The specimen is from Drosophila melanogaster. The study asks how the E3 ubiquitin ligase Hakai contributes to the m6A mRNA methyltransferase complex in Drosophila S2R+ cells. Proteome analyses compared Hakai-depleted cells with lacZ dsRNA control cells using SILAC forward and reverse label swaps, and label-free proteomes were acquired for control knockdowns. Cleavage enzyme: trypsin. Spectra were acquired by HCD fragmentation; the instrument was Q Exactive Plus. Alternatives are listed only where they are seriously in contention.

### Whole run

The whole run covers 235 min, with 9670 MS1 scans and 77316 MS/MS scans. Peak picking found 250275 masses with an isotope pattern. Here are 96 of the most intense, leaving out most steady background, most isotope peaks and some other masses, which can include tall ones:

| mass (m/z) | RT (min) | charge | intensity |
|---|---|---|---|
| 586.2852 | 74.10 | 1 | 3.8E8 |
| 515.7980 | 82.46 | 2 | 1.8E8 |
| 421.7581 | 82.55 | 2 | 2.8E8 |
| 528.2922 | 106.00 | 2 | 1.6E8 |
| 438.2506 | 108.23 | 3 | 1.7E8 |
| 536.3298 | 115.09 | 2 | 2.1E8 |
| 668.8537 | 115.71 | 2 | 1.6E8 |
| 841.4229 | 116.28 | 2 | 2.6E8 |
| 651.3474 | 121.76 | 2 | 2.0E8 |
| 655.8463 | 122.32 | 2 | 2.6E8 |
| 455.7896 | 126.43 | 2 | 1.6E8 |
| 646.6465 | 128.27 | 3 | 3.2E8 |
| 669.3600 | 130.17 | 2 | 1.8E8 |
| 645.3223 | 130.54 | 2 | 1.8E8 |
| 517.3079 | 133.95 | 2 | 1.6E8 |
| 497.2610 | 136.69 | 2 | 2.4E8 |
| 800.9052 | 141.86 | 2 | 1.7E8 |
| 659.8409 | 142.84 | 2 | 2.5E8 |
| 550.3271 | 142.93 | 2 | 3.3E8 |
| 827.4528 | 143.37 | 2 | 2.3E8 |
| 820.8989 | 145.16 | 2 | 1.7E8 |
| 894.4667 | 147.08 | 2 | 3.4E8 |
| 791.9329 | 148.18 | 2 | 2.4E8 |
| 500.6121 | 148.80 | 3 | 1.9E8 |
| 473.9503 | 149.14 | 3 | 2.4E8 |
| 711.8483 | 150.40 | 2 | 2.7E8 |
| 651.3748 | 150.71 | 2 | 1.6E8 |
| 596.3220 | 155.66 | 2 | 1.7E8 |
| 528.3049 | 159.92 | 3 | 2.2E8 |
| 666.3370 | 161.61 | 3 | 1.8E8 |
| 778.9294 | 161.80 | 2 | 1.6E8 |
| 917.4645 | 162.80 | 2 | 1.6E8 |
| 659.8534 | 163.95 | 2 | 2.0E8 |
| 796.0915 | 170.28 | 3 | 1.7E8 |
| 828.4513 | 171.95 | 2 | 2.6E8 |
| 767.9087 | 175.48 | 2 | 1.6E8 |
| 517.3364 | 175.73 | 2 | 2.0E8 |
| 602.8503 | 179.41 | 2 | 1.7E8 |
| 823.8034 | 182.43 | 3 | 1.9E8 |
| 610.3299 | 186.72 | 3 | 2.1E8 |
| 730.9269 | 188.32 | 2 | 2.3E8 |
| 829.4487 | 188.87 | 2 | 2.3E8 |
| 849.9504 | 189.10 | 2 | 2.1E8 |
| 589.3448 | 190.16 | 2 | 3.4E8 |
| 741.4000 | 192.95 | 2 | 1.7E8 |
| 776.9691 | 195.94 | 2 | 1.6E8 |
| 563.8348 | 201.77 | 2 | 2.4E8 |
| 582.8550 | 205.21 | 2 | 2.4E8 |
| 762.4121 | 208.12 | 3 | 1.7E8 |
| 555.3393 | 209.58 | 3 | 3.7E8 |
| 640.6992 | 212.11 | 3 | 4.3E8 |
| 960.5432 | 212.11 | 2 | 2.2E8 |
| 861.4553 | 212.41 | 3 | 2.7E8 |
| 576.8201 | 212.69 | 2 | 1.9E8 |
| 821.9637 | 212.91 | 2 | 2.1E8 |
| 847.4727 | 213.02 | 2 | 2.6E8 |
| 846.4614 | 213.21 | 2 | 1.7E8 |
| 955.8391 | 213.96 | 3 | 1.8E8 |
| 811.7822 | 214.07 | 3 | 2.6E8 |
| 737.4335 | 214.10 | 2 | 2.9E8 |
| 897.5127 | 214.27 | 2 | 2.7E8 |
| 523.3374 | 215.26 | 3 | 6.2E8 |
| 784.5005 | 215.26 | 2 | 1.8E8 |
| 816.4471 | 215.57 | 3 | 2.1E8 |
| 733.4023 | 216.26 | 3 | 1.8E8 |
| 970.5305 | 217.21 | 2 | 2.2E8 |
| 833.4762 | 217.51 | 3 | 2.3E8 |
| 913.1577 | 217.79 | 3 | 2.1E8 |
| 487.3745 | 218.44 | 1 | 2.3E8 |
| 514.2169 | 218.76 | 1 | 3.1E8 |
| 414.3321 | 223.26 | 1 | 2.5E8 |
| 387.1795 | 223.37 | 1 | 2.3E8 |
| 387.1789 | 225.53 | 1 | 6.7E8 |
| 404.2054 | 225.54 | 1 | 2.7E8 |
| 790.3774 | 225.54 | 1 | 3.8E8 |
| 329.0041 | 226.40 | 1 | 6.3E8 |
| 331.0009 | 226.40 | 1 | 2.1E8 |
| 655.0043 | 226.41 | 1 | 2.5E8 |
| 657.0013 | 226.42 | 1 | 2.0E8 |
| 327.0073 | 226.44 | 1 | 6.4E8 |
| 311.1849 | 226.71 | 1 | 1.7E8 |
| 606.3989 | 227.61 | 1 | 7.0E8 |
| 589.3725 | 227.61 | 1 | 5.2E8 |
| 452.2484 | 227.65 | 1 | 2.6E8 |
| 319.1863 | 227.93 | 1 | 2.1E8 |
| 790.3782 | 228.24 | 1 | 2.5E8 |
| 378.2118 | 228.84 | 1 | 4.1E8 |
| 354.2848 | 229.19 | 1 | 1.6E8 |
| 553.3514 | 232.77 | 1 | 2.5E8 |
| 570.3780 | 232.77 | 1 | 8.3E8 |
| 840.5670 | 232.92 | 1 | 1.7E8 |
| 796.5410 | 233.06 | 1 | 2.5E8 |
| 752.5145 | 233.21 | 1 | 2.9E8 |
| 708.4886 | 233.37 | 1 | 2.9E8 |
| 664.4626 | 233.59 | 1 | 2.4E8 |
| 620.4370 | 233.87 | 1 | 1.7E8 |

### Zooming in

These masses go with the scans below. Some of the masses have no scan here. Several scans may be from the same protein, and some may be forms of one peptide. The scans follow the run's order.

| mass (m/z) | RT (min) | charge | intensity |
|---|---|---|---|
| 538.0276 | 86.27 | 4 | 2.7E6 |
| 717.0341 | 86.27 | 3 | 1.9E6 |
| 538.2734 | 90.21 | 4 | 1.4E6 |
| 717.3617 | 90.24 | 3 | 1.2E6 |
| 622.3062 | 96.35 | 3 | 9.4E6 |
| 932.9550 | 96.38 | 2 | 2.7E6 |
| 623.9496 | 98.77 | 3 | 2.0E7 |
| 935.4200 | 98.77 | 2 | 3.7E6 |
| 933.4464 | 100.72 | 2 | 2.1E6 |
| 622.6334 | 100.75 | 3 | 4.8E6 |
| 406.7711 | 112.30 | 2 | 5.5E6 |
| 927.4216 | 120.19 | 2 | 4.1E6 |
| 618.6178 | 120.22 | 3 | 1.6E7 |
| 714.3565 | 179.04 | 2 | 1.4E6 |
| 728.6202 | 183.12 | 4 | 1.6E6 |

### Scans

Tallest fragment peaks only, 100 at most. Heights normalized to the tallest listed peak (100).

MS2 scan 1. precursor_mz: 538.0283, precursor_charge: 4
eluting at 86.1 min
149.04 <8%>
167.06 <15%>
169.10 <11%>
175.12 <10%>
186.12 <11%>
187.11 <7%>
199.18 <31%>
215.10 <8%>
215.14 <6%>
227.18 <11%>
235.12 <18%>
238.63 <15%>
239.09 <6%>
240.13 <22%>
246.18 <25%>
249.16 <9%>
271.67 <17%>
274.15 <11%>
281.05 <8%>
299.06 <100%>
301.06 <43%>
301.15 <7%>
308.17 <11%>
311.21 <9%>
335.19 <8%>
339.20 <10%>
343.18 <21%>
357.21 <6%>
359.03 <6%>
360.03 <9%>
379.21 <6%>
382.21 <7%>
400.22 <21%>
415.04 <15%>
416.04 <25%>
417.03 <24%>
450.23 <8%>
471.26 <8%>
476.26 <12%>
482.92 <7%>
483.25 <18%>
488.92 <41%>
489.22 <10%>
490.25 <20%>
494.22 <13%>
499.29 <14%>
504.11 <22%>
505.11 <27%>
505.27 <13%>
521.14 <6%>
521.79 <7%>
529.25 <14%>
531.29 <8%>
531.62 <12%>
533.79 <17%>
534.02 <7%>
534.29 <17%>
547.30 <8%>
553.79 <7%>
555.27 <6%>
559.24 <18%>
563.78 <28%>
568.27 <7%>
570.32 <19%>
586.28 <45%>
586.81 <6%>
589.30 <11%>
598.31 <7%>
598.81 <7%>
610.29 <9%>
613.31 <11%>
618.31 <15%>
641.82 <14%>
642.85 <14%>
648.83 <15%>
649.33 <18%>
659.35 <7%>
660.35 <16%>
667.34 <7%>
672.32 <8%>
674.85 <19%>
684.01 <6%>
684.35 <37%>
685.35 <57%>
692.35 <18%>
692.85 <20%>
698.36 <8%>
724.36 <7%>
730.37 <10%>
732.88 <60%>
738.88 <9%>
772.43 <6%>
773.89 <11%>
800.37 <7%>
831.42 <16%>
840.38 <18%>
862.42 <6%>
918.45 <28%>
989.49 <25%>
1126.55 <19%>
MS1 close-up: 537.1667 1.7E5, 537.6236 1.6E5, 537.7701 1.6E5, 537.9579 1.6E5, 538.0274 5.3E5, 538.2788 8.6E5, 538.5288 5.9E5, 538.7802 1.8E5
Marked peaks: [(240.13, "internal PAA"), (246.18, "y2"), (301.15, "internal GKD"), (308.17, "internal AVH"), (339.20, "internal PAAV"), (343.18, "b7²⁺"), (357.21, "y3-H2O"), (379.21, "internal AAVH"), (382.21, "b4-H2O"), (400.22, "b4"), (476.26, "internal PAAVH"), (488.92, "y15³⁺"), (490.25, "y4"), (499.29, "b5"), (547.30, "internal PAAVHA"), (555.27, "y11-NH3²⁺"), (563.78, "y11²⁺"), (570.32, "b6"), (613.31, "y12²⁺"), (648.83, "y13²⁺"), (649.33, "y13²⁺ isotope"), (660.35, "y6"), (667.34, "b7-H2O"), (684.01, "y21³⁺"), (684.35, "y14²⁺"), (685.35, "b7"), (724.36, "y15-NH3²⁺"), (732.88, "y15²⁺"), (773.89, "b17²⁺"), (831.42, "y8"), (918.45, "y9"), (989.49, "y10"), (1126.55, "y11")]
Plausible peptides:
* VGKDVADPAAVHASGNGLDEVK (firm, 99%)

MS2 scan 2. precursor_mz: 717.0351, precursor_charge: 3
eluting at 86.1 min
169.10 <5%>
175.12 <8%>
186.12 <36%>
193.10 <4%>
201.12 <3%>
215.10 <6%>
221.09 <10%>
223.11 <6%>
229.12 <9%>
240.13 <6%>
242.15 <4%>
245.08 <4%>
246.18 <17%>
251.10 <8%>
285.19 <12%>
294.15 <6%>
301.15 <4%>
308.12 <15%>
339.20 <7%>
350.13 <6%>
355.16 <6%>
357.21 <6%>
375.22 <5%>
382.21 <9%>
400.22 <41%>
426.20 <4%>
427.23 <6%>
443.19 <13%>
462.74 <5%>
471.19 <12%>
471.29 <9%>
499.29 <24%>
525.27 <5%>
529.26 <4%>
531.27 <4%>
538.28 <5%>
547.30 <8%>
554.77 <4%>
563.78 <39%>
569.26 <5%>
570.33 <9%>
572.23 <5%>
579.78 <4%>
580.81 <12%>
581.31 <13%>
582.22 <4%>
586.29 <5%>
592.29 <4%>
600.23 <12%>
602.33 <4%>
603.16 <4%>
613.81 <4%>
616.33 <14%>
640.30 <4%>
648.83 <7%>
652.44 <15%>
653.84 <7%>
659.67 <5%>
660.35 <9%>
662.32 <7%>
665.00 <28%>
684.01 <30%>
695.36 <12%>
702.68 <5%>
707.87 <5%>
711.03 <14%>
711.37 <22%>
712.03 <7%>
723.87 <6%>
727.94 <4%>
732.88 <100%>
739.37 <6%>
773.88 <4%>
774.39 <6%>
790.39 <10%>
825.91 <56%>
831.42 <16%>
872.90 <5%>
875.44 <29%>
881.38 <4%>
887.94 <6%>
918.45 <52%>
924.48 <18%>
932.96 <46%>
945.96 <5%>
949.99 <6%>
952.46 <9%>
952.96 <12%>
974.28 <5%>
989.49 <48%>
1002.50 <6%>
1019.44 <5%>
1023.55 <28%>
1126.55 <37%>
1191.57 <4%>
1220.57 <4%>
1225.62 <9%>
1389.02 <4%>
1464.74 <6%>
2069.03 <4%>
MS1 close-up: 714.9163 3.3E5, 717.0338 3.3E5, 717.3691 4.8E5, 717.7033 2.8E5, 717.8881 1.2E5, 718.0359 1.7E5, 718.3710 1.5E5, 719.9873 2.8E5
Same neutral mass as scan 1, at another charge and at about the same time. The peaks in common include that scan's y8, y9, y10, y11, y11²⁺, y13²⁺, y15²⁺ and y21³⁺.
Marked peaks: [(169.10, "internal PA"), (186.12, "internal GK"), (201.12, "internal LD-CO"), (215.10, "internal DV"), (229.12, "internal LD"), (240.13, "internal PAA"), (242.15, "internal AAV"), (245.08, "internal DE"), (246.18, "y2"), (285.19, "b3"), (301.15, "internal GKD"), (339.20, "internal PAAV"), (355.16, "internal ADPA"), (357.21, "y3-H2O"), (375.22, "y3"), (382.21, "b4-H2O"), (400.22, "b4"), (427.23, "b9²⁺"), (462.74, "b10²⁺"), (471.29, "a5"), (499.29, "b5"), (547.30, "internal PAAVHA"), (554.77, "y11-H2O²⁺"), (563.78, "y11²⁺"), (570.33, "b6"), (580.81, "b12²⁺"), (581.31, "b12²⁺ isotope"), (616.33, "b13²⁺"), (648.83, "y13²⁺"), (665.00, "y20³⁺"), (684.01, "y21³⁺"), (711.03, "precursor-H2O³⁺"), (711.37, "precursor-NH3³⁺"), (723.87, "y15-H2O²⁺"), (732.88, "y15²⁺"), (773.88, "b17²⁺"), (774.39, "y7"), (790.39, "y16²⁺"), (825.91, "y17²⁺"), (831.42, "y8"), (875.44, "y18²⁺"), (887.94, "b19²⁺"), (918.45, "y9"), (924.48, "b10"), (932.96, "y19²⁺"), (952.46, "b20²⁺"), (952.96, "b20²⁺ isotope"), (989.49, "y10"), (1023.55, "b11"), (1126.55, "y11"), (1225.62, "y12"), (1464.74, "y15")]
Plausible peptides:
* VGKDVADPAAVHASGNGLDEVK (firm, 99%)

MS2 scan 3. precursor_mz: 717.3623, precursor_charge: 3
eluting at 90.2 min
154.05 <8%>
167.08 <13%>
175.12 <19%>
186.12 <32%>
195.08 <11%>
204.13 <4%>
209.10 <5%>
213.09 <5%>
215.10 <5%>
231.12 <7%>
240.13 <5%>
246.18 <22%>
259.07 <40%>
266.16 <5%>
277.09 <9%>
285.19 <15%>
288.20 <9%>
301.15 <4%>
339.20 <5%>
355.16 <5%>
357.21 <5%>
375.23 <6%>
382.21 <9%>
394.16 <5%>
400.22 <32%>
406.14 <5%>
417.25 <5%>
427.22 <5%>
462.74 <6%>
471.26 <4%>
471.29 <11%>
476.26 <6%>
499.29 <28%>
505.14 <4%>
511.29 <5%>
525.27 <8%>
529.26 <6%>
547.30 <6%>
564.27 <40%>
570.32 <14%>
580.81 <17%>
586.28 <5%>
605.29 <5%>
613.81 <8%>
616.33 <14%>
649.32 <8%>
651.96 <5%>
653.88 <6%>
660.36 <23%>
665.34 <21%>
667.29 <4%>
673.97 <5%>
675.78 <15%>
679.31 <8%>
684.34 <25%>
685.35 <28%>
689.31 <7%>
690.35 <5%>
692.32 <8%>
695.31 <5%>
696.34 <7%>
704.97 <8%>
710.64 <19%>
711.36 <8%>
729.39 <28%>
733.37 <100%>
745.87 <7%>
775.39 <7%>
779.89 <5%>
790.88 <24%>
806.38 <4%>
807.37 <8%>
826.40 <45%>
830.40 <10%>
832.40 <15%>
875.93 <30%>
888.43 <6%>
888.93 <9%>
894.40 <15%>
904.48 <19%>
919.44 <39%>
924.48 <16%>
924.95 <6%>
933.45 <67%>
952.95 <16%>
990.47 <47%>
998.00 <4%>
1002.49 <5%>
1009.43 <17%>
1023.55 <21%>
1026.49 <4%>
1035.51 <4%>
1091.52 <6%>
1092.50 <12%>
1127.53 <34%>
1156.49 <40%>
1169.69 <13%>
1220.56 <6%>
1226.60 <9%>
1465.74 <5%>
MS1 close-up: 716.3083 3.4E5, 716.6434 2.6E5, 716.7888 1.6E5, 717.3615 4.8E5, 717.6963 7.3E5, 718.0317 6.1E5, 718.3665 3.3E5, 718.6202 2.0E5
Compared with scan 1, the neutral mass is about 0.98 Da heavier. Recurring here: scan 1's b4, b5, b6, b7, y2 and y6. Moved by the same mass, divided by the ion's charge: that scan's y8 to 832.40, y9 to 919.44, y10 to 990.47, y11 to 1127.53, y11²⁺ to 564.27.
Marked peaks: [(186.12, "internal GK"), (209.10, "internal HA"), (213.09, "internal DP"), (215.10, "internal DV"), (240.13, "internal PAA"), (246.18, "y2"), (285.19, "b3"), (301.15, "internal GKD"), (339.20, "internal PAAV"), (355.16, "internal ADPA"), (357.21, "y3-H2O"), (375.23, "y3"), (382.21, "b4-H2O"), (400.22, "b4"), (427.22, "b9²⁺"), (462.74, "b10²⁺"), (471.29, "a5"), (476.26, "internal PAAVH"), (499.29, "b5"), (547.30, "internal PAAVHA"), (564.27, "y11²⁺"), (570.32, "b6"), (580.81, "b12²⁺"), (605.29, "y12-NH3²⁺"), (613.81, "y12²⁺"), (616.33, "b13²⁺"), (649.32, "y13²⁺"), (660.36, "y6"), (665.34, "y20³⁺"), (684.34, "y21³⁺"), (685.35, "b7"), (711.36, "precursor-H2O³⁺"), (733.37, "y15²⁺"), (745.87, "b16²⁺"), (775.39, "y7"), (790.88, "y16²⁺"), (826.40, "y17²⁺"), (832.40, "y8"), (875.93, "y18²⁺"), (888.43, "b19²⁺"), (888.93, "b19²⁺ isotope"), (919.44, "y9"), (924.48, "b10"), (933.45, "y19²⁺"), (952.95, "b20²⁺"), (990.47, "y10"), (1002.49, "b21²⁺"), (1023.55, "b11"), (1127.53, "y11"), (1226.60, "y12"), (1465.74, "y15")]
Plausible peptides:
* VGKDVADPAAVHASGN[Deamidated]GLDEVK (firm, 99%)

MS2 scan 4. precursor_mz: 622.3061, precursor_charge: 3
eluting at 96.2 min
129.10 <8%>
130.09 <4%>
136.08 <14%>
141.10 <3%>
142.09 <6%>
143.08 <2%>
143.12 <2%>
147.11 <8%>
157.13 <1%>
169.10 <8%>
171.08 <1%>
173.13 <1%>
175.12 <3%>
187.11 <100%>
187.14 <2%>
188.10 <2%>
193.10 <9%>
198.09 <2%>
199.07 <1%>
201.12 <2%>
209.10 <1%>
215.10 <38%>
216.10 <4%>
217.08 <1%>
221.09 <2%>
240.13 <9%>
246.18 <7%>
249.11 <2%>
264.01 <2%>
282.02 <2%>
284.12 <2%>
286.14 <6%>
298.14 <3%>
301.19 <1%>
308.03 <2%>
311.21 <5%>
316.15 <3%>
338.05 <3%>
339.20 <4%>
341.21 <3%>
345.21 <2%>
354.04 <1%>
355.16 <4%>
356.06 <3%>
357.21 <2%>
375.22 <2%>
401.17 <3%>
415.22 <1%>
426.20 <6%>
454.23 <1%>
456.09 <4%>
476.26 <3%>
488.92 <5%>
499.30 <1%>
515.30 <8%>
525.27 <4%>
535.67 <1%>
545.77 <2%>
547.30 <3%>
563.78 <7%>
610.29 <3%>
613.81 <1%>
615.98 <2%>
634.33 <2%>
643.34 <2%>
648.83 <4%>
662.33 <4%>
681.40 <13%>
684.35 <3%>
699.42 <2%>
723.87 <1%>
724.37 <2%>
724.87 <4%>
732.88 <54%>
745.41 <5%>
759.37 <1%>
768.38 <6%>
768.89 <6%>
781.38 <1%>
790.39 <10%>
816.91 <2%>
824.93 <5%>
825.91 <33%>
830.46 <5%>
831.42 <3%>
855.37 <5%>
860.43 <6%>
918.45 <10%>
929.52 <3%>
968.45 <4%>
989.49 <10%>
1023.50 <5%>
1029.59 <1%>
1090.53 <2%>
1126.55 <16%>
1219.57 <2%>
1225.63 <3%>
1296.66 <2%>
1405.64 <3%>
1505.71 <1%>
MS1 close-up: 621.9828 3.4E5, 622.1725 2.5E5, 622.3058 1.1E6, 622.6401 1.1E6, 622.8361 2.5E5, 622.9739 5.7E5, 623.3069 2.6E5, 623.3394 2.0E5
Against scan 2, the neutral mass is about 284.19 Da lighter. The peaks in common include that scan's y10, y11, y11²⁺, y12, y13²⁺, y15²⁺, y16²⁺ and y17²⁺. Shifted by that mass: that scan's b5 to 215.10 (b2 here), b6 to 286.14 (b3 here).
Marked peaks: [(129.10, "y1-H2O"), (130.09, "y1-NH3"), (141.10, "internal PA-CO"), (143.08, "internal AA"), (147.11, "y1"), (169.10, "internal PA"), (187.11, "a2"), (198.09, "internal ASG-H2O"), (209.10, "internal HA"), (215.10, "b2"), (216.10, "internal ASG"), (240.13, "internal PAA"), (246.18, "y2"), (284.12, "internal ADP"), (286.14, "b3"), (339.20, "internal PAAV"), (355.16, "internal ADPA"), (357.21, "y3-H2O"), (375.22, "y3"), (401.17, "b4"), (476.26, "internal PAAVH"), (547.30, "internal PAAVHA"), (563.78, "y11²⁺"), (648.83, "y13²⁺"), (684.35, "y14²⁺"), (723.87, "y15-H2O²⁺"), (724.37, "y15-NH3²⁺"), (732.88, "y15²⁺"), (781.38, "y16-H2O²⁺"), (790.39, "y16²⁺"), (816.91, "y17-H2O²⁺"), (825.91, "y17²⁺"), (831.42, "y8"), (918.45, "y9"), (989.49, "y10"), (1126.55, "y11"), (1225.63, "y12"), (1296.66, "y13")]
Plausible peptides:
* DVADPAAVHASGNGLDEVK (firm, 99%)

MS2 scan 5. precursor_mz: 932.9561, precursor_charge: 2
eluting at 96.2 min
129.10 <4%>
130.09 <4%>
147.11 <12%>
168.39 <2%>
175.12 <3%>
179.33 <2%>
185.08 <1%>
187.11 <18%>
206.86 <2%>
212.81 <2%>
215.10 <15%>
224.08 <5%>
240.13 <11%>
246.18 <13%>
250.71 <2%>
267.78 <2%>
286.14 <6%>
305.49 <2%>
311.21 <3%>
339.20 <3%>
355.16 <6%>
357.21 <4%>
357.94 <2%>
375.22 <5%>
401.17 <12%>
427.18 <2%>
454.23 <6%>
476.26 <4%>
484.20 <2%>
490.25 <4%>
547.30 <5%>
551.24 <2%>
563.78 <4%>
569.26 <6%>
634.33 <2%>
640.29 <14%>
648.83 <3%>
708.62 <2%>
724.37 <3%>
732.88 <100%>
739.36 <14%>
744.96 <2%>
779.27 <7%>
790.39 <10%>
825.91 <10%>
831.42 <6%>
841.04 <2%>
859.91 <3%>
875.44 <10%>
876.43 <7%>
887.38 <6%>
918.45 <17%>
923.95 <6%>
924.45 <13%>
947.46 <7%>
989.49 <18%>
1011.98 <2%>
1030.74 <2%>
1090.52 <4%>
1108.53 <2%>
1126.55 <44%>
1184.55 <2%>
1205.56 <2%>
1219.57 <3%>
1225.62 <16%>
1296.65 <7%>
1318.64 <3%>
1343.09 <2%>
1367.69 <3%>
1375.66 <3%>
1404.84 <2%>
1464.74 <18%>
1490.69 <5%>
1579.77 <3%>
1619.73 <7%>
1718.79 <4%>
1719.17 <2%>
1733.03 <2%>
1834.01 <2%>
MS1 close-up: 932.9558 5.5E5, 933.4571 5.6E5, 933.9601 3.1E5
The same neutral mass as scan 4, in a different charge state and at about the same time. Recurring here: scan 4's y11, y11²⁺, y12, y13, y13²⁺, y15²⁺, y16²⁺ and y17²⁺.
Marked peaks: [(129.10, "y1-H2O"), (130.09, "y1-NH3"), (147.11, "y1"), (187.11, "a2"), (215.10, "b2"), (240.13, "internal PAA"), (246.18, "y2"), (286.14, "b3"), (339.20, "internal PAAV"), (355.16, "internal ADPA"), (357.21, "y3-H2O"), (375.22, "y3"), (401.17, "b4"), (476.26, "internal PAAVH"), (490.25, "y4"), (547.30, "internal PAAVHA"), (551.24, "b6-H2O"), (563.78, "y11²⁺"), (569.26, "b6"), (640.29, "b7"), (648.83, "y13²⁺"), (724.37, "y15-NH3²⁺"), (732.88, "y15²⁺"), (739.36, "b8"), (790.39, "y16²⁺"), (825.91, "y17²⁺"), (831.42, "y8"), (859.91, "b18²⁺"), (875.44, "y18²⁺"), (876.43, "b9"), (918.45, "y9"), (923.95, "precursor-H2O²⁺"), (924.45, "precursor-NH3²⁺"), (947.46, "b10"), (989.49, "y10"), (1108.53, "y11-H2O"), (1126.55, "y11"), (1205.56, "b13"), (1225.62, "y12"), (1296.65, "y13"), (1367.69, "y14"), (1375.66, "b15"), (1464.74, "y15"), (1490.69, "b16"), (1579.77, "y16"), (1619.73, "b17"), (1718.79, "b18")]
Plausible peptides:
* DVADPAAVHASGNGLDEVK (firm, 99%)

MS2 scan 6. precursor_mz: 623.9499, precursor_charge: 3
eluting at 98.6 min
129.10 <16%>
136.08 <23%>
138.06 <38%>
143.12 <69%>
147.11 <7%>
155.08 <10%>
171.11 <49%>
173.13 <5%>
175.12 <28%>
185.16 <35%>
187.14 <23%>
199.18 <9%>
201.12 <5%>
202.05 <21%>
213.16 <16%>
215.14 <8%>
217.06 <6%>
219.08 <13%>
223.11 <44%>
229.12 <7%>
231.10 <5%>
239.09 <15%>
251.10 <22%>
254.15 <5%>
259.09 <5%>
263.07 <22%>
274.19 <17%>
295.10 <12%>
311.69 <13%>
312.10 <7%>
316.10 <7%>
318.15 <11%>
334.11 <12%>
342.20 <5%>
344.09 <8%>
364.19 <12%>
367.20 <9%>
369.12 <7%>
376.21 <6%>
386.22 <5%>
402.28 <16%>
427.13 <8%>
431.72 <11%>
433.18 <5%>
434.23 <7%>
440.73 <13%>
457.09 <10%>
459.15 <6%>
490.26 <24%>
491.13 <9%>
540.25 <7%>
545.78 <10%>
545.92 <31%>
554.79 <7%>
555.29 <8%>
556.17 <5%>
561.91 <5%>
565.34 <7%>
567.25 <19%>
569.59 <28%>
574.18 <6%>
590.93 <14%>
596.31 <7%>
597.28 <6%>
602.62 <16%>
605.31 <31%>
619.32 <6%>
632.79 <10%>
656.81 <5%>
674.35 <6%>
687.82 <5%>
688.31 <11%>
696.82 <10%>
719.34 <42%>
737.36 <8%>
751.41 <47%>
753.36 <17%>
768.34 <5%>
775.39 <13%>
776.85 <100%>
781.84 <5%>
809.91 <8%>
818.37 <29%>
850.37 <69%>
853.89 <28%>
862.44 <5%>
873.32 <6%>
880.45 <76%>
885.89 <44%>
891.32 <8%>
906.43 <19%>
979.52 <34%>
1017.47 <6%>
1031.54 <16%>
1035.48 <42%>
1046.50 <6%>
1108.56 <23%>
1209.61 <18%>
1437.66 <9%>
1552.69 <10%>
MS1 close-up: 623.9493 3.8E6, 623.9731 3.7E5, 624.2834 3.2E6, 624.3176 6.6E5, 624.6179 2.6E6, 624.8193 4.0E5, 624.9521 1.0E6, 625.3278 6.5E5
Marked peaks: [(136.08, "immonium Y"), (143.12, "a2"), (171.11, "b2"), (175.12, "y1"), (201.12, "internal EV-CO"), (219.08, "internal AM[Oxidation]"), (229.12, "internal EV"), (231.10, "internal TE"), (254.15, "b3-CH4SO"), (259.09, "internal EE"), (263.07, "internal M[Oxidation]D"), (274.19, "y2"), (311.69, "y5²⁺"), (316.10, "internal DC[Nethylmaleimide]-CO"), (318.15, "b3"), (334.11, "internal AM[Oxidation]D"), (344.09, "internal DC[Nethylmaleimide]"), (367.20, "y6-H2O²⁺"), (376.21, "y6²⁺"), (402.28, "y3"), (431.72, "y7-H2O²⁺"), (433.18, "b4"), (440.73, "y7²⁺"), (459.15, "internal C[Nethylmaleimide]TE"), (490.26, "y8²⁺"), (491.13, "internal M[Oxidation]DC[Nethylmaleimide]"), (545.78, "y9-H2O²⁺"), (554.79, "y9²⁺"), (555.29, "y9²⁺ isotope"), (565.34, "y4"), (567.25, "y13³⁺"), (574.18, "internal DC[Nethylmaleimide]TE"), (590.93, "y14³⁺"), (596.31, "y10-H2O²⁺"), (602.62, "precursor-CH4SO³⁺"), (605.31, "y10²⁺"), (719.34, "y11²⁺"), (751.41, "y6"), (768.34, "y12-NH3²⁺"), (776.85, "y12²⁺"), (818.37, "y13-CH4SO²⁺"), (850.37, "y13²⁺"), (853.89, "y14-CH4SO²⁺"), (862.44, "y7-H2O"), (873.32, "b7-H2O"), (880.45, "y7"), (885.89, "y14²⁺"), (891.32, "b7"), (979.52, "y8"), (1108.56, "y9"), (1209.61, "y10"), (1437.66, "y11"), (1552.69, "y12")]
Plausible peptides:
* VAM[Oxidation]DC[Nethylmaleimide]TEVEEGYKVR (firm, 99%)

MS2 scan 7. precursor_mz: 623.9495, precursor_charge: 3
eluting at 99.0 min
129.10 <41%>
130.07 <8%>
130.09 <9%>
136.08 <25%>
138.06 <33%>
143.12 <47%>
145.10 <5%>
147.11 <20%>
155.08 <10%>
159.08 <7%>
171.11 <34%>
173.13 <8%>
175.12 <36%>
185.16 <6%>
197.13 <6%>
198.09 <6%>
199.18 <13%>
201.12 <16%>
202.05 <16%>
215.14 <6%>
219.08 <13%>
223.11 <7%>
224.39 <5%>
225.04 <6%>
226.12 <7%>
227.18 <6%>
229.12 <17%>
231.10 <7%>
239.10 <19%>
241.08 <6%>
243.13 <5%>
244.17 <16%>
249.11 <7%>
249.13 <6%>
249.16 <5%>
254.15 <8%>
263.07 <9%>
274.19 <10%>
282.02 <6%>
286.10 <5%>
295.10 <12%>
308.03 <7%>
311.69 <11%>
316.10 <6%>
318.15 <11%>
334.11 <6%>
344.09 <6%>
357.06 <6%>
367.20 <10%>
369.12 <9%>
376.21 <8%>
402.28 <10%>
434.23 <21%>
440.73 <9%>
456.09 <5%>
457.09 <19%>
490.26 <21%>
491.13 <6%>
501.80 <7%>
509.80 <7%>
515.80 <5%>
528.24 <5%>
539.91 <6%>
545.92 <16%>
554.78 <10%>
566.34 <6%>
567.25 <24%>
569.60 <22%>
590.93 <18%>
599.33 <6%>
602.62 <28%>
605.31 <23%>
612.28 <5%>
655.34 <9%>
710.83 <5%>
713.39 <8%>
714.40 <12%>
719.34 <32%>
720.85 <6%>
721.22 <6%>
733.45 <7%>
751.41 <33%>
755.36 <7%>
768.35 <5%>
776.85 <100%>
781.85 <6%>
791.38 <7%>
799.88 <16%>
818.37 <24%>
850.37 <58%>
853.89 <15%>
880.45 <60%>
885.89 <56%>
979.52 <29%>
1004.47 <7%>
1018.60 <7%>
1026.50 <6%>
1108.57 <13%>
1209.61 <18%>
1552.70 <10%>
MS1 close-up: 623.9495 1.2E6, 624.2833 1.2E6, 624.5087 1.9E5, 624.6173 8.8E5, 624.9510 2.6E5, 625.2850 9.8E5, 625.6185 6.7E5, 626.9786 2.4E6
The same precursor as scan 6 and at about the same time. Shared peaks include scan 6's y10²⁺, y11²⁺, y12, y12²⁺, y13²⁺, y13³⁺, y14²⁺ and y14³⁺.
Marked peaks: [(136.08, "immonium Y"), (143.12, "a2"), (171.11, "b2"), (175.12, "y1"), (201.12, "internal EV-CO"), (219.08, "internal AM[Oxidation]"), (229.12, "internal EV"), (231.10, "internal TE"), (254.15, "b3-CH4SO"), (263.07, "internal M[Oxidation]D"), (274.19, "y2"), (311.69, "y5²⁺"), (316.10, "internal DC[Nethylmaleimide]-CO"), (318.15, "b3"), (334.11, "internal AM[Oxidation]D"), (344.09, "internal DC[Nethylmaleimide]"), (367.20, "y6-H2O²⁺"), (376.21, "y6²⁺"), (402.28, "y3"), (440.73, "y7²⁺"), (490.26, "y8²⁺"), (491.13, "internal M[Oxidation]DC[Nethylmaleimide]"), (554.78, "y9²⁺"), (567.25, "y13³⁺"), (590.93, "y14³⁺"), (602.62, "precursor-CH4SO³⁺"), (605.31, "y10²⁺"), (710.83, "y11-NH3²⁺"), (719.34, "y11²⁺"), (751.41, "y6"), (776.85, "y12²⁺"), (818.37, "y13-CH4SO²⁺"), (850.37, "y13²⁺"), (853.89, "y14-CH4SO²⁺"), (880.45, "y7"), (885.89, "y14²⁺"), (979.52, "y8"), (1108.57, "y9"), (1209.61, "y10"), (1552.70, "y12")]
Plausible peptides:
* VAM[Oxidation]DC[Nethylmaleimide]TEVEEGYKVR (firm, 99%)

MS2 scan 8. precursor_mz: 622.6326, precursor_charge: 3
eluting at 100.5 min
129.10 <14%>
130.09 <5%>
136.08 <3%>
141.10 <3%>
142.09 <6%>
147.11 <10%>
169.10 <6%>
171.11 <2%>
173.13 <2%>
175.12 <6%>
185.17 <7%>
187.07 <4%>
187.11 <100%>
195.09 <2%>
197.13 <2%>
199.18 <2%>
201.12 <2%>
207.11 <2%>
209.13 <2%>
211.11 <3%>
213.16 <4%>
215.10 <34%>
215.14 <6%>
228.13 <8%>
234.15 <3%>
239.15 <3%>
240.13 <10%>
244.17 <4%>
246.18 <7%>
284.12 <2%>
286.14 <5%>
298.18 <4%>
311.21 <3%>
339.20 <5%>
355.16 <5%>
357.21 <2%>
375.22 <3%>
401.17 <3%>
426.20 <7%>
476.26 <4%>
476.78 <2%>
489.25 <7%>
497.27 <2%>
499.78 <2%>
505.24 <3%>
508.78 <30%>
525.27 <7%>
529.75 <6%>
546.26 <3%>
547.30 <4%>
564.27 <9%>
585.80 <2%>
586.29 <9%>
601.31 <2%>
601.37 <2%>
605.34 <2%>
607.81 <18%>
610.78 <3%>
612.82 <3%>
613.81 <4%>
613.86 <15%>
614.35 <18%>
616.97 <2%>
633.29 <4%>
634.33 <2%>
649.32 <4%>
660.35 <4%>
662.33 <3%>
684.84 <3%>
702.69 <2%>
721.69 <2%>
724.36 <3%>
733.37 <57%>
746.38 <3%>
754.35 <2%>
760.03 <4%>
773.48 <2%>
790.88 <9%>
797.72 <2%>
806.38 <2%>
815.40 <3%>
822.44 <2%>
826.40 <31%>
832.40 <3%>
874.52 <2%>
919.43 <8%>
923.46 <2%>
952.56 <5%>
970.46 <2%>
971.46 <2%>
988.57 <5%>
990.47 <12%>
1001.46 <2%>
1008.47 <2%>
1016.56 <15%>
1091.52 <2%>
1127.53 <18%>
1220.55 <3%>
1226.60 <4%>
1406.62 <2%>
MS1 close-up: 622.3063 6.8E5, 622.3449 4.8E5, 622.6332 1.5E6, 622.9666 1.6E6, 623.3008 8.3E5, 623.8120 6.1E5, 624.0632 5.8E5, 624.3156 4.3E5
Compared with scan 5, this peptide measures about 0.98 Da heavier. Recurring here: that scan's b2, b3, b4, y1, y2 and y3. Shifted by that mass, divided by the ion's charge: that scan's y8 to 832.40, y9 to 919.43, y10 to 990.47, y11 to 1127.53, y11²⁺ to 564.27.
Marked peaks: [(129.10, "y1-H2O"), (130.09, "y1-NH3"), (141.10, "internal PA-CO"), (147.11, "y1"), (169.10, "internal PA"), (171.11, "internal VA"), (187.07, "internal AD"), (187.11, "a2"), (215.10, "b2"), (240.13, "internal PAA"), (246.18, "y2"), (284.12, "internal ADP"), (286.14, "b3"), (339.20, "internal PAAV"), (355.16, "internal ADPA"), (357.21, "y3-H2O"), (375.22, "y3"), (401.17, "b4"), (476.26, "internal PAAVH"), (546.26, "b12²⁺"), (547.30, "internal PAAVHA"), (564.27, "y11²⁺"), (613.81, "y12²⁺"), (649.32, "y13²⁺"), (684.84, "y14²⁺"), (724.36, "y15-H2O²⁺"), (733.37, "y15²⁺"), (790.88, "y16²⁺"), (826.40, "y17²⁺"), (832.40, "y8"), (919.43, "y9"), (990.47, "y10"), (1091.52, "b12"), (1127.53, "y11"), (1226.60, "y12")]
Plausible peptides:
* DVADPAAVHASGN[Deamidated]GLDEVK (firm, 98%)

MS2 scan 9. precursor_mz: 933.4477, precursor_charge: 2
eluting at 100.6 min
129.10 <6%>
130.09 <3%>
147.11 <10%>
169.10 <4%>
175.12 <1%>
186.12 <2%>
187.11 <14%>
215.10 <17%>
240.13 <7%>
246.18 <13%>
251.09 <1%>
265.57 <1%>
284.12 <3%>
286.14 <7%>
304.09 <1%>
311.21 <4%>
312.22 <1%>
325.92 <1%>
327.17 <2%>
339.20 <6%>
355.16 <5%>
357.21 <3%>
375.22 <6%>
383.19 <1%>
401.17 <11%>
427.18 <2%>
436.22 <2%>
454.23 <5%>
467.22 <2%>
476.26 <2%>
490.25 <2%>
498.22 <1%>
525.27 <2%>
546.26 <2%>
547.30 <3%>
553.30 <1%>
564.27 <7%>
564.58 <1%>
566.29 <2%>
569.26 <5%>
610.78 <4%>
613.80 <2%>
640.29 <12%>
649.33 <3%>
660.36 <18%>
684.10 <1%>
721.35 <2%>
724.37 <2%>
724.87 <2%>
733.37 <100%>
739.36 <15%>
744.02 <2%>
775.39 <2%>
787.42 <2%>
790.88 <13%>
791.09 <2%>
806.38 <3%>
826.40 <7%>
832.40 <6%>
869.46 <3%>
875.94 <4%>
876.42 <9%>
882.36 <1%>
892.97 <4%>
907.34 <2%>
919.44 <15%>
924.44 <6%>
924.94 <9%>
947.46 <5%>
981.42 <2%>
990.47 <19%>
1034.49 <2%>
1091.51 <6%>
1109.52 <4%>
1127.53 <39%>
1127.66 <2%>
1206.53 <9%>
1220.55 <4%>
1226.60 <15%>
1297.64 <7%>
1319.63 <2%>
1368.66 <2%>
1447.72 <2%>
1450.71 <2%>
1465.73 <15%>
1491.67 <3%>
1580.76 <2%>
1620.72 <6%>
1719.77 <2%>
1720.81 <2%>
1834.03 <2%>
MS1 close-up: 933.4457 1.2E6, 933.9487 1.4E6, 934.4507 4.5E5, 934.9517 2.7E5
Same neutral mass as scan 8, at another charge and at about the same time. The peaks in common include scan 8's y11, y11²⁺, y12, y12²⁺, y13²⁺, y15²⁺, y16²⁺ and y17²⁺.
Marked peaks: [(129.10, "y1-H2O"), (130.09, "y1-NH3"), (147.11, "y1"), (169.10, "internal PA"), (187.11, "a2"), (215.10, "b2"), (240.13, "internal PAA"), (246.18, "y2"), (284.12, "internal ADP"), (286.14, "b3"), (339.20, "internal PAAV"), (355.16, "internal ADPA"), (357.21, "y3-H2O"), (375.22, "y3"), (383.19, "internal VADP"), (401.17, "b4"), (476.26, "internal PAAVH"), (490.25, "y4"), (498.22, "b5"), (546.26, "b12²⁺"), (547.30, "internal PAAVHA"), (564.27, "y11²⁺"), (569.26, "b6"), (613.80, "y12²⁺"), (640.29, "b7"), (649.33, "y13²⁺"), (660.36, "y6"), (721.35, "b8-H2O"), (724.37, "y15-H2O²⁺"), (724.87, "y15-H2O²⁺ isotope"), (733.37, "y15²⁺"), (739.36, "b8"), (775.39, "y7"), (790.88, "y16²⁺"), (826.40, "y17²⁺"), (832.40, "y8"), (875.94, "y18²⁺"), (876.42, "b9"), (919.44, "y9"), (924.44, "precursor-H2O²⁺"), (924.94, "precursor-NH3²⁺"), (947.46, "b10"), (990.47, "y10"), (1034.49, "b11"), (1091.51, "b12"), (1109.52, "y11-H2O"), (1127.53, "y11"), (1206.53, "b13"), (1226.60, "y12"), (1297.64, "y13"), (1447.72, "y15-H2O"), (1465.73, "y15"), (1491.67, "b16"), (1580.76, "y16"), (1620.72, "b17"), (1719.77, "b18")]
Plausible peptides:
* DVADPAAVHASGN[Deamidated]GLDEVK (firm, 99%)

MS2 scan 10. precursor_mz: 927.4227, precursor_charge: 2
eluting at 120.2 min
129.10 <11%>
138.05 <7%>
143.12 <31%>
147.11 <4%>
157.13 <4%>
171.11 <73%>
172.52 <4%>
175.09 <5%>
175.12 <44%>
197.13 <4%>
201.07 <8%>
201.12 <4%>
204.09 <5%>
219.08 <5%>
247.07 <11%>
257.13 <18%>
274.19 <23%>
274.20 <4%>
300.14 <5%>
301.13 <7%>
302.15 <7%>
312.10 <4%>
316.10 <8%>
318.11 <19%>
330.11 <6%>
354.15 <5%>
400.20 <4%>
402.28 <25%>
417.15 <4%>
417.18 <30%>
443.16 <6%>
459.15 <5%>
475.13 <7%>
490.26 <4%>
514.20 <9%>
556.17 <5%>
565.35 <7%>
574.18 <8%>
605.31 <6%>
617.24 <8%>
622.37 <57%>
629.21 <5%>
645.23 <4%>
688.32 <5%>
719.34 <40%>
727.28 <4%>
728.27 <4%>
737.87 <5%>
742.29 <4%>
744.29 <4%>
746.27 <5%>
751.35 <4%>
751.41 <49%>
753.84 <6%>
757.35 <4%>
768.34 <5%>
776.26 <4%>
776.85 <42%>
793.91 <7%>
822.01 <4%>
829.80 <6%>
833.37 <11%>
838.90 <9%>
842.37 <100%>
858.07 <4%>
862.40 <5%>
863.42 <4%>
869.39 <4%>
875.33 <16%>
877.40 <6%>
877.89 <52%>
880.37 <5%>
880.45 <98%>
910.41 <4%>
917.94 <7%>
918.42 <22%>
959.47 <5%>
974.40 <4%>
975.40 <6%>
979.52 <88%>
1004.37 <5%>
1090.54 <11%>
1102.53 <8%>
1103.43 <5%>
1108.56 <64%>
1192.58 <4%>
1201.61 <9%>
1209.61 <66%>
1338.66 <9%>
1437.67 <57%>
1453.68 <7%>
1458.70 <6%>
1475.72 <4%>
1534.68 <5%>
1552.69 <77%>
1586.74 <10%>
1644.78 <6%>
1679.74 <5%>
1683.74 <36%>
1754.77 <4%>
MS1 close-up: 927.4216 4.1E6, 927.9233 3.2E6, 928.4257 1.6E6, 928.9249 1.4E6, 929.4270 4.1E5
Compared with scan 7, the neutral mass is about 16.00 Da lighter. Recurring here: that scan's y8, y8²⁺, y9, y10, y10²⁺, y11²⁺, y12 and y12²⁺. Shifted by that mass, divided by the ion's charge: scan 7's b3 to 302.15, y13²⁺ to 842.37, y14²⁺ to 877.89.
Marked peaks: [(143.12, "a2"), (171.11, "b2"), (175.12, "y1"), (219.08, "internal MD-CO"), (247.07, "internal MD"), (274.19, "y2"), (302.15, "b3"), (312.10, "internal C[Nethylmaleimide]T-H2O"), (318.11, "internal AMD"), (330.11, "internal C[Nethylmaleimide]T"), (402.28, "y3"), (417.18, "b4"), (459.15, "internal C[Nethylmaleimide]TE"), (475.13, "internal MDC[Nethylmaleimide]"), (490.26, "y8²⁺"), (565.35, "y4"), (574.18, "internal DC[Nethylmaleimide]TE"), (605.31, "y10²⁺"), (617.24, "a5"), (622.37, "y5"), (645.23, "b5"), (719.34, "y11²⁺"), (728.27, "b6-H2O"), (751.41, "y6"), (768.34, "y12-NH3²⁺"), (776.85, "y12²⁺"), (833.37, "y13-H2O²⁺"), (842.37, "y13²⁺"), (875.33, "b7"), (877.89, "y14²⁺"), (880.45, "y7"), (918.42, "precursor-H2O²⁺"), (974.40, "b8"), (979.52, "y8"), (1090.54, "y9-H2O"), (1103.43, "b9"), (1108.56, "y9"), (1192.58, "y10-NH3"), (1209.61, "y10"), (1437.67, "y11"), (1534.68, "y12-H2O"), (1552.69, "y12"), (1679.74, "b14"), (1683.74, "y13"), (1754.77, "y14")]
Plausible peptides:
* VAMDC[Nethylmaleimide]TEVEEGYKVR (firm, 99%)

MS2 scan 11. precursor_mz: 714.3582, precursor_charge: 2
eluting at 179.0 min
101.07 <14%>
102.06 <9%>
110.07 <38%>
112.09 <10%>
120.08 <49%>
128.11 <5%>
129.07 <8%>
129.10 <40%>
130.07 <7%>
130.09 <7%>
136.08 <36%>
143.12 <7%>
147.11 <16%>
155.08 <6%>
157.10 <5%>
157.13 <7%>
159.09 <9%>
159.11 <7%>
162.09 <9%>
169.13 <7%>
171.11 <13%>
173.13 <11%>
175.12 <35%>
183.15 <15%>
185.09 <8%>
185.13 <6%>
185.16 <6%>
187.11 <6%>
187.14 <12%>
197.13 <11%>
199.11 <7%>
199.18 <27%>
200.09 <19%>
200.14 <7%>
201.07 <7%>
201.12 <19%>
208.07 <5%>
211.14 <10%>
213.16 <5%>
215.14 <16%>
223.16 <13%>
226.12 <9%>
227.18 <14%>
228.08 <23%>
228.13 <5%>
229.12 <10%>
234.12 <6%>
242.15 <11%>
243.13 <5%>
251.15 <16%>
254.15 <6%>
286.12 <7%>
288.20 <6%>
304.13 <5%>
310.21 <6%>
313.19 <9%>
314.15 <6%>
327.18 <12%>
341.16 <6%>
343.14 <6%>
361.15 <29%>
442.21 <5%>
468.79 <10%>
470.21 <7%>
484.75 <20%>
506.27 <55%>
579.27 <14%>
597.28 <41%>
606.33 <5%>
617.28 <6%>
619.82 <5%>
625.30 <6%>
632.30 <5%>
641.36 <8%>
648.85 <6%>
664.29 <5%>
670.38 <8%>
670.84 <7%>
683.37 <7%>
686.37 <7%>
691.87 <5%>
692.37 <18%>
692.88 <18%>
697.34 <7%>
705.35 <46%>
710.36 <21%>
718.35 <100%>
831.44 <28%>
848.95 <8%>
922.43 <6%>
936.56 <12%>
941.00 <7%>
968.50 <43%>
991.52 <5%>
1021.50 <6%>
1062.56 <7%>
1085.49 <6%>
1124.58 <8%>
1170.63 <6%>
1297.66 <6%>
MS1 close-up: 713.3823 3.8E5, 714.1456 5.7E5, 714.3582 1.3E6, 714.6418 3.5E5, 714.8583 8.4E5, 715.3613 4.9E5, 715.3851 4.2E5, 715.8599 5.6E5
Marked peaks: [(110.07, "immonium H"), (112.09, "immonium R-NH3"), (120.08, "immonium F"), (129.10, "internal GV-CO"), (157.10, "internal GV"), (162.09, "a1"), (175.12, "y1"), (183.15, "internal IP-CO"), (185.09, "internal SP"), (211.14, "internal IP"), (223.16, "internal HI-CO"), (251.15, "internal HI"), (286.12, "b2-H2O"), (304.13, "b2"), (343.14, "b3-H2O"), (361.15, "b3"), (442.21, "b4-H2O"), (484.75, "y8²⁺"), (506.27, "y4"), (579.27, "b5-H2O"), (597.28, "b5"), (619.82, "y11²⁺"), (705.35, "precursor-H2O²⁺"), (710.36, "b6"), (718.35, "y6"), (831.44, "y7"), (922.43, "b8"), (968.50, "y8"), (1124.58, "y10")]
Plausible peptides:
* [Acetyl]-FNGVHIPDSPFR (fair, 80%)

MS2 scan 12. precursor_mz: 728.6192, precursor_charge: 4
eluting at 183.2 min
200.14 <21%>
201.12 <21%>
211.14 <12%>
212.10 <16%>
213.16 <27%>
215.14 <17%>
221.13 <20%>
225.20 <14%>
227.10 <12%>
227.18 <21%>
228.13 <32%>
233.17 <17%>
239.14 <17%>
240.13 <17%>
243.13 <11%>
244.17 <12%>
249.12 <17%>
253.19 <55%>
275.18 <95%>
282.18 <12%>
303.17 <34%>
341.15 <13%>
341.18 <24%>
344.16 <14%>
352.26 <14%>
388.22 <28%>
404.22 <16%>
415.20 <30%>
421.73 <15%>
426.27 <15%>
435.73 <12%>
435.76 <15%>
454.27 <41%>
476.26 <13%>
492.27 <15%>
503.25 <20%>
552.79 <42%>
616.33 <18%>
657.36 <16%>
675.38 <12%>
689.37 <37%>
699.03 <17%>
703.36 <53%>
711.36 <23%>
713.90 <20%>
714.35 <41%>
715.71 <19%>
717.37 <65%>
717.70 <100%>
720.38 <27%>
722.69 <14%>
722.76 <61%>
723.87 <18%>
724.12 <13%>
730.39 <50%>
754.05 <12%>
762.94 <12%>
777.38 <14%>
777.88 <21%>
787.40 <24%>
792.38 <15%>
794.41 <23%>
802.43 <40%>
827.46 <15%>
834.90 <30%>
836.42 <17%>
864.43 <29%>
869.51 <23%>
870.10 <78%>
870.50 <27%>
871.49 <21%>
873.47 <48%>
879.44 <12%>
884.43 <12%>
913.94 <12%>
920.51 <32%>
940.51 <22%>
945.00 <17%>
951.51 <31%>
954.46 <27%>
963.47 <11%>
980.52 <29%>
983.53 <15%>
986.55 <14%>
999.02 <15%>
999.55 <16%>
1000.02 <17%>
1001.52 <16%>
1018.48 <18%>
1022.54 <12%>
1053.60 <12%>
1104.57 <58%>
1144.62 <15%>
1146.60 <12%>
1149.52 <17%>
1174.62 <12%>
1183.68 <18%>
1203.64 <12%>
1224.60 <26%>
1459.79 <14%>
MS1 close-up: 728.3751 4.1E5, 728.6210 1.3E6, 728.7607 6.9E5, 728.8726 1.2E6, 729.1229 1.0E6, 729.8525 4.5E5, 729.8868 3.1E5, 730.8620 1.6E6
Marked peaks: [(388.22, "y4"), (435.73, "b8²⁺"), (492.27, "b9²⁺"), (503.25, "y5"), (616.33, "y6"), (703.36, "y7"), (724.12, "precursor-H2O⁴⁺"), (802.43, "y8"), (834.90, "b15²⁺"), (873.47, "y9"), (884.43, "b16²⁺"), (954.46, "b18-H2O²⁺"), (963.47, "b18²⁺"), (983.53, "b9"), (986.55, "y10"), (1144.62, "y12")]
Plausible peptides:
* TGHKADFIINTC[Nethylmaleimide]NAGVGTLAVSIDGPSK (good, 90%)

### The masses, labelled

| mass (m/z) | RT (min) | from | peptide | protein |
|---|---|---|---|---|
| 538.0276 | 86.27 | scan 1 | VGKDVADPAAVHASGNGLDEVK | cher |
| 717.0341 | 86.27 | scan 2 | VGKDVADPAAVHASGNGLDEVK | cher |
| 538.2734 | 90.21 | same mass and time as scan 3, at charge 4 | VGKDVADPAAVHASGN[Deamidated]GLDEVK | cher |
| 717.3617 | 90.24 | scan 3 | VGKDVADPAAVHASGN[Deamidated]GLDEVK | cher |
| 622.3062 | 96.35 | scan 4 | DVADPAAVHASGNGLDEVK | cher |
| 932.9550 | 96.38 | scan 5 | DVADPAAVHASGNGLDEVK | cher |
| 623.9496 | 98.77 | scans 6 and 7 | VAM[Oxidation]DC[Nethylmaleimide]TEVEEGYKVR | cher |
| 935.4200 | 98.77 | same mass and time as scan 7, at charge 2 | VAM[Oxidation]DC[Nethylmaleimide]TEVEEGYKVR | cher |
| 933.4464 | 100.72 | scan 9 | DVADPAAVHASGN[Deamidated]GLDEVK | cher |
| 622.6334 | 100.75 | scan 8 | DVADPAAVHASGN[Deamidated]GLDEVK | cher |
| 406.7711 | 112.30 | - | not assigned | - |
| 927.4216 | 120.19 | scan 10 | VAMDC[Nethylmaleimide]TEVEEGYKVR | cher |
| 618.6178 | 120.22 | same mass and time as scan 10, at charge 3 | VAMDC[Nethylmaleimide]TEVEEGYKVR | cher |
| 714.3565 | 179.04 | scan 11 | [Acetyl]-FNGVHIPDSPFR (uncertain) | cher, if the peptide is right |
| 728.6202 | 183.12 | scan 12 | TGHKADFIINTC[Nethylmaleimide]NAGVGTLAVSIDGPSK | cher |

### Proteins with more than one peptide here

- Scans 1, 2, 3, 4, 5, 6, 7, 8, 9, 10 and 12: 4 peptides of Filamin-A (cher, Q9VEN1). These scans cover residues 1986-2050 of its 2210 residues. Scan 11 may belong here too.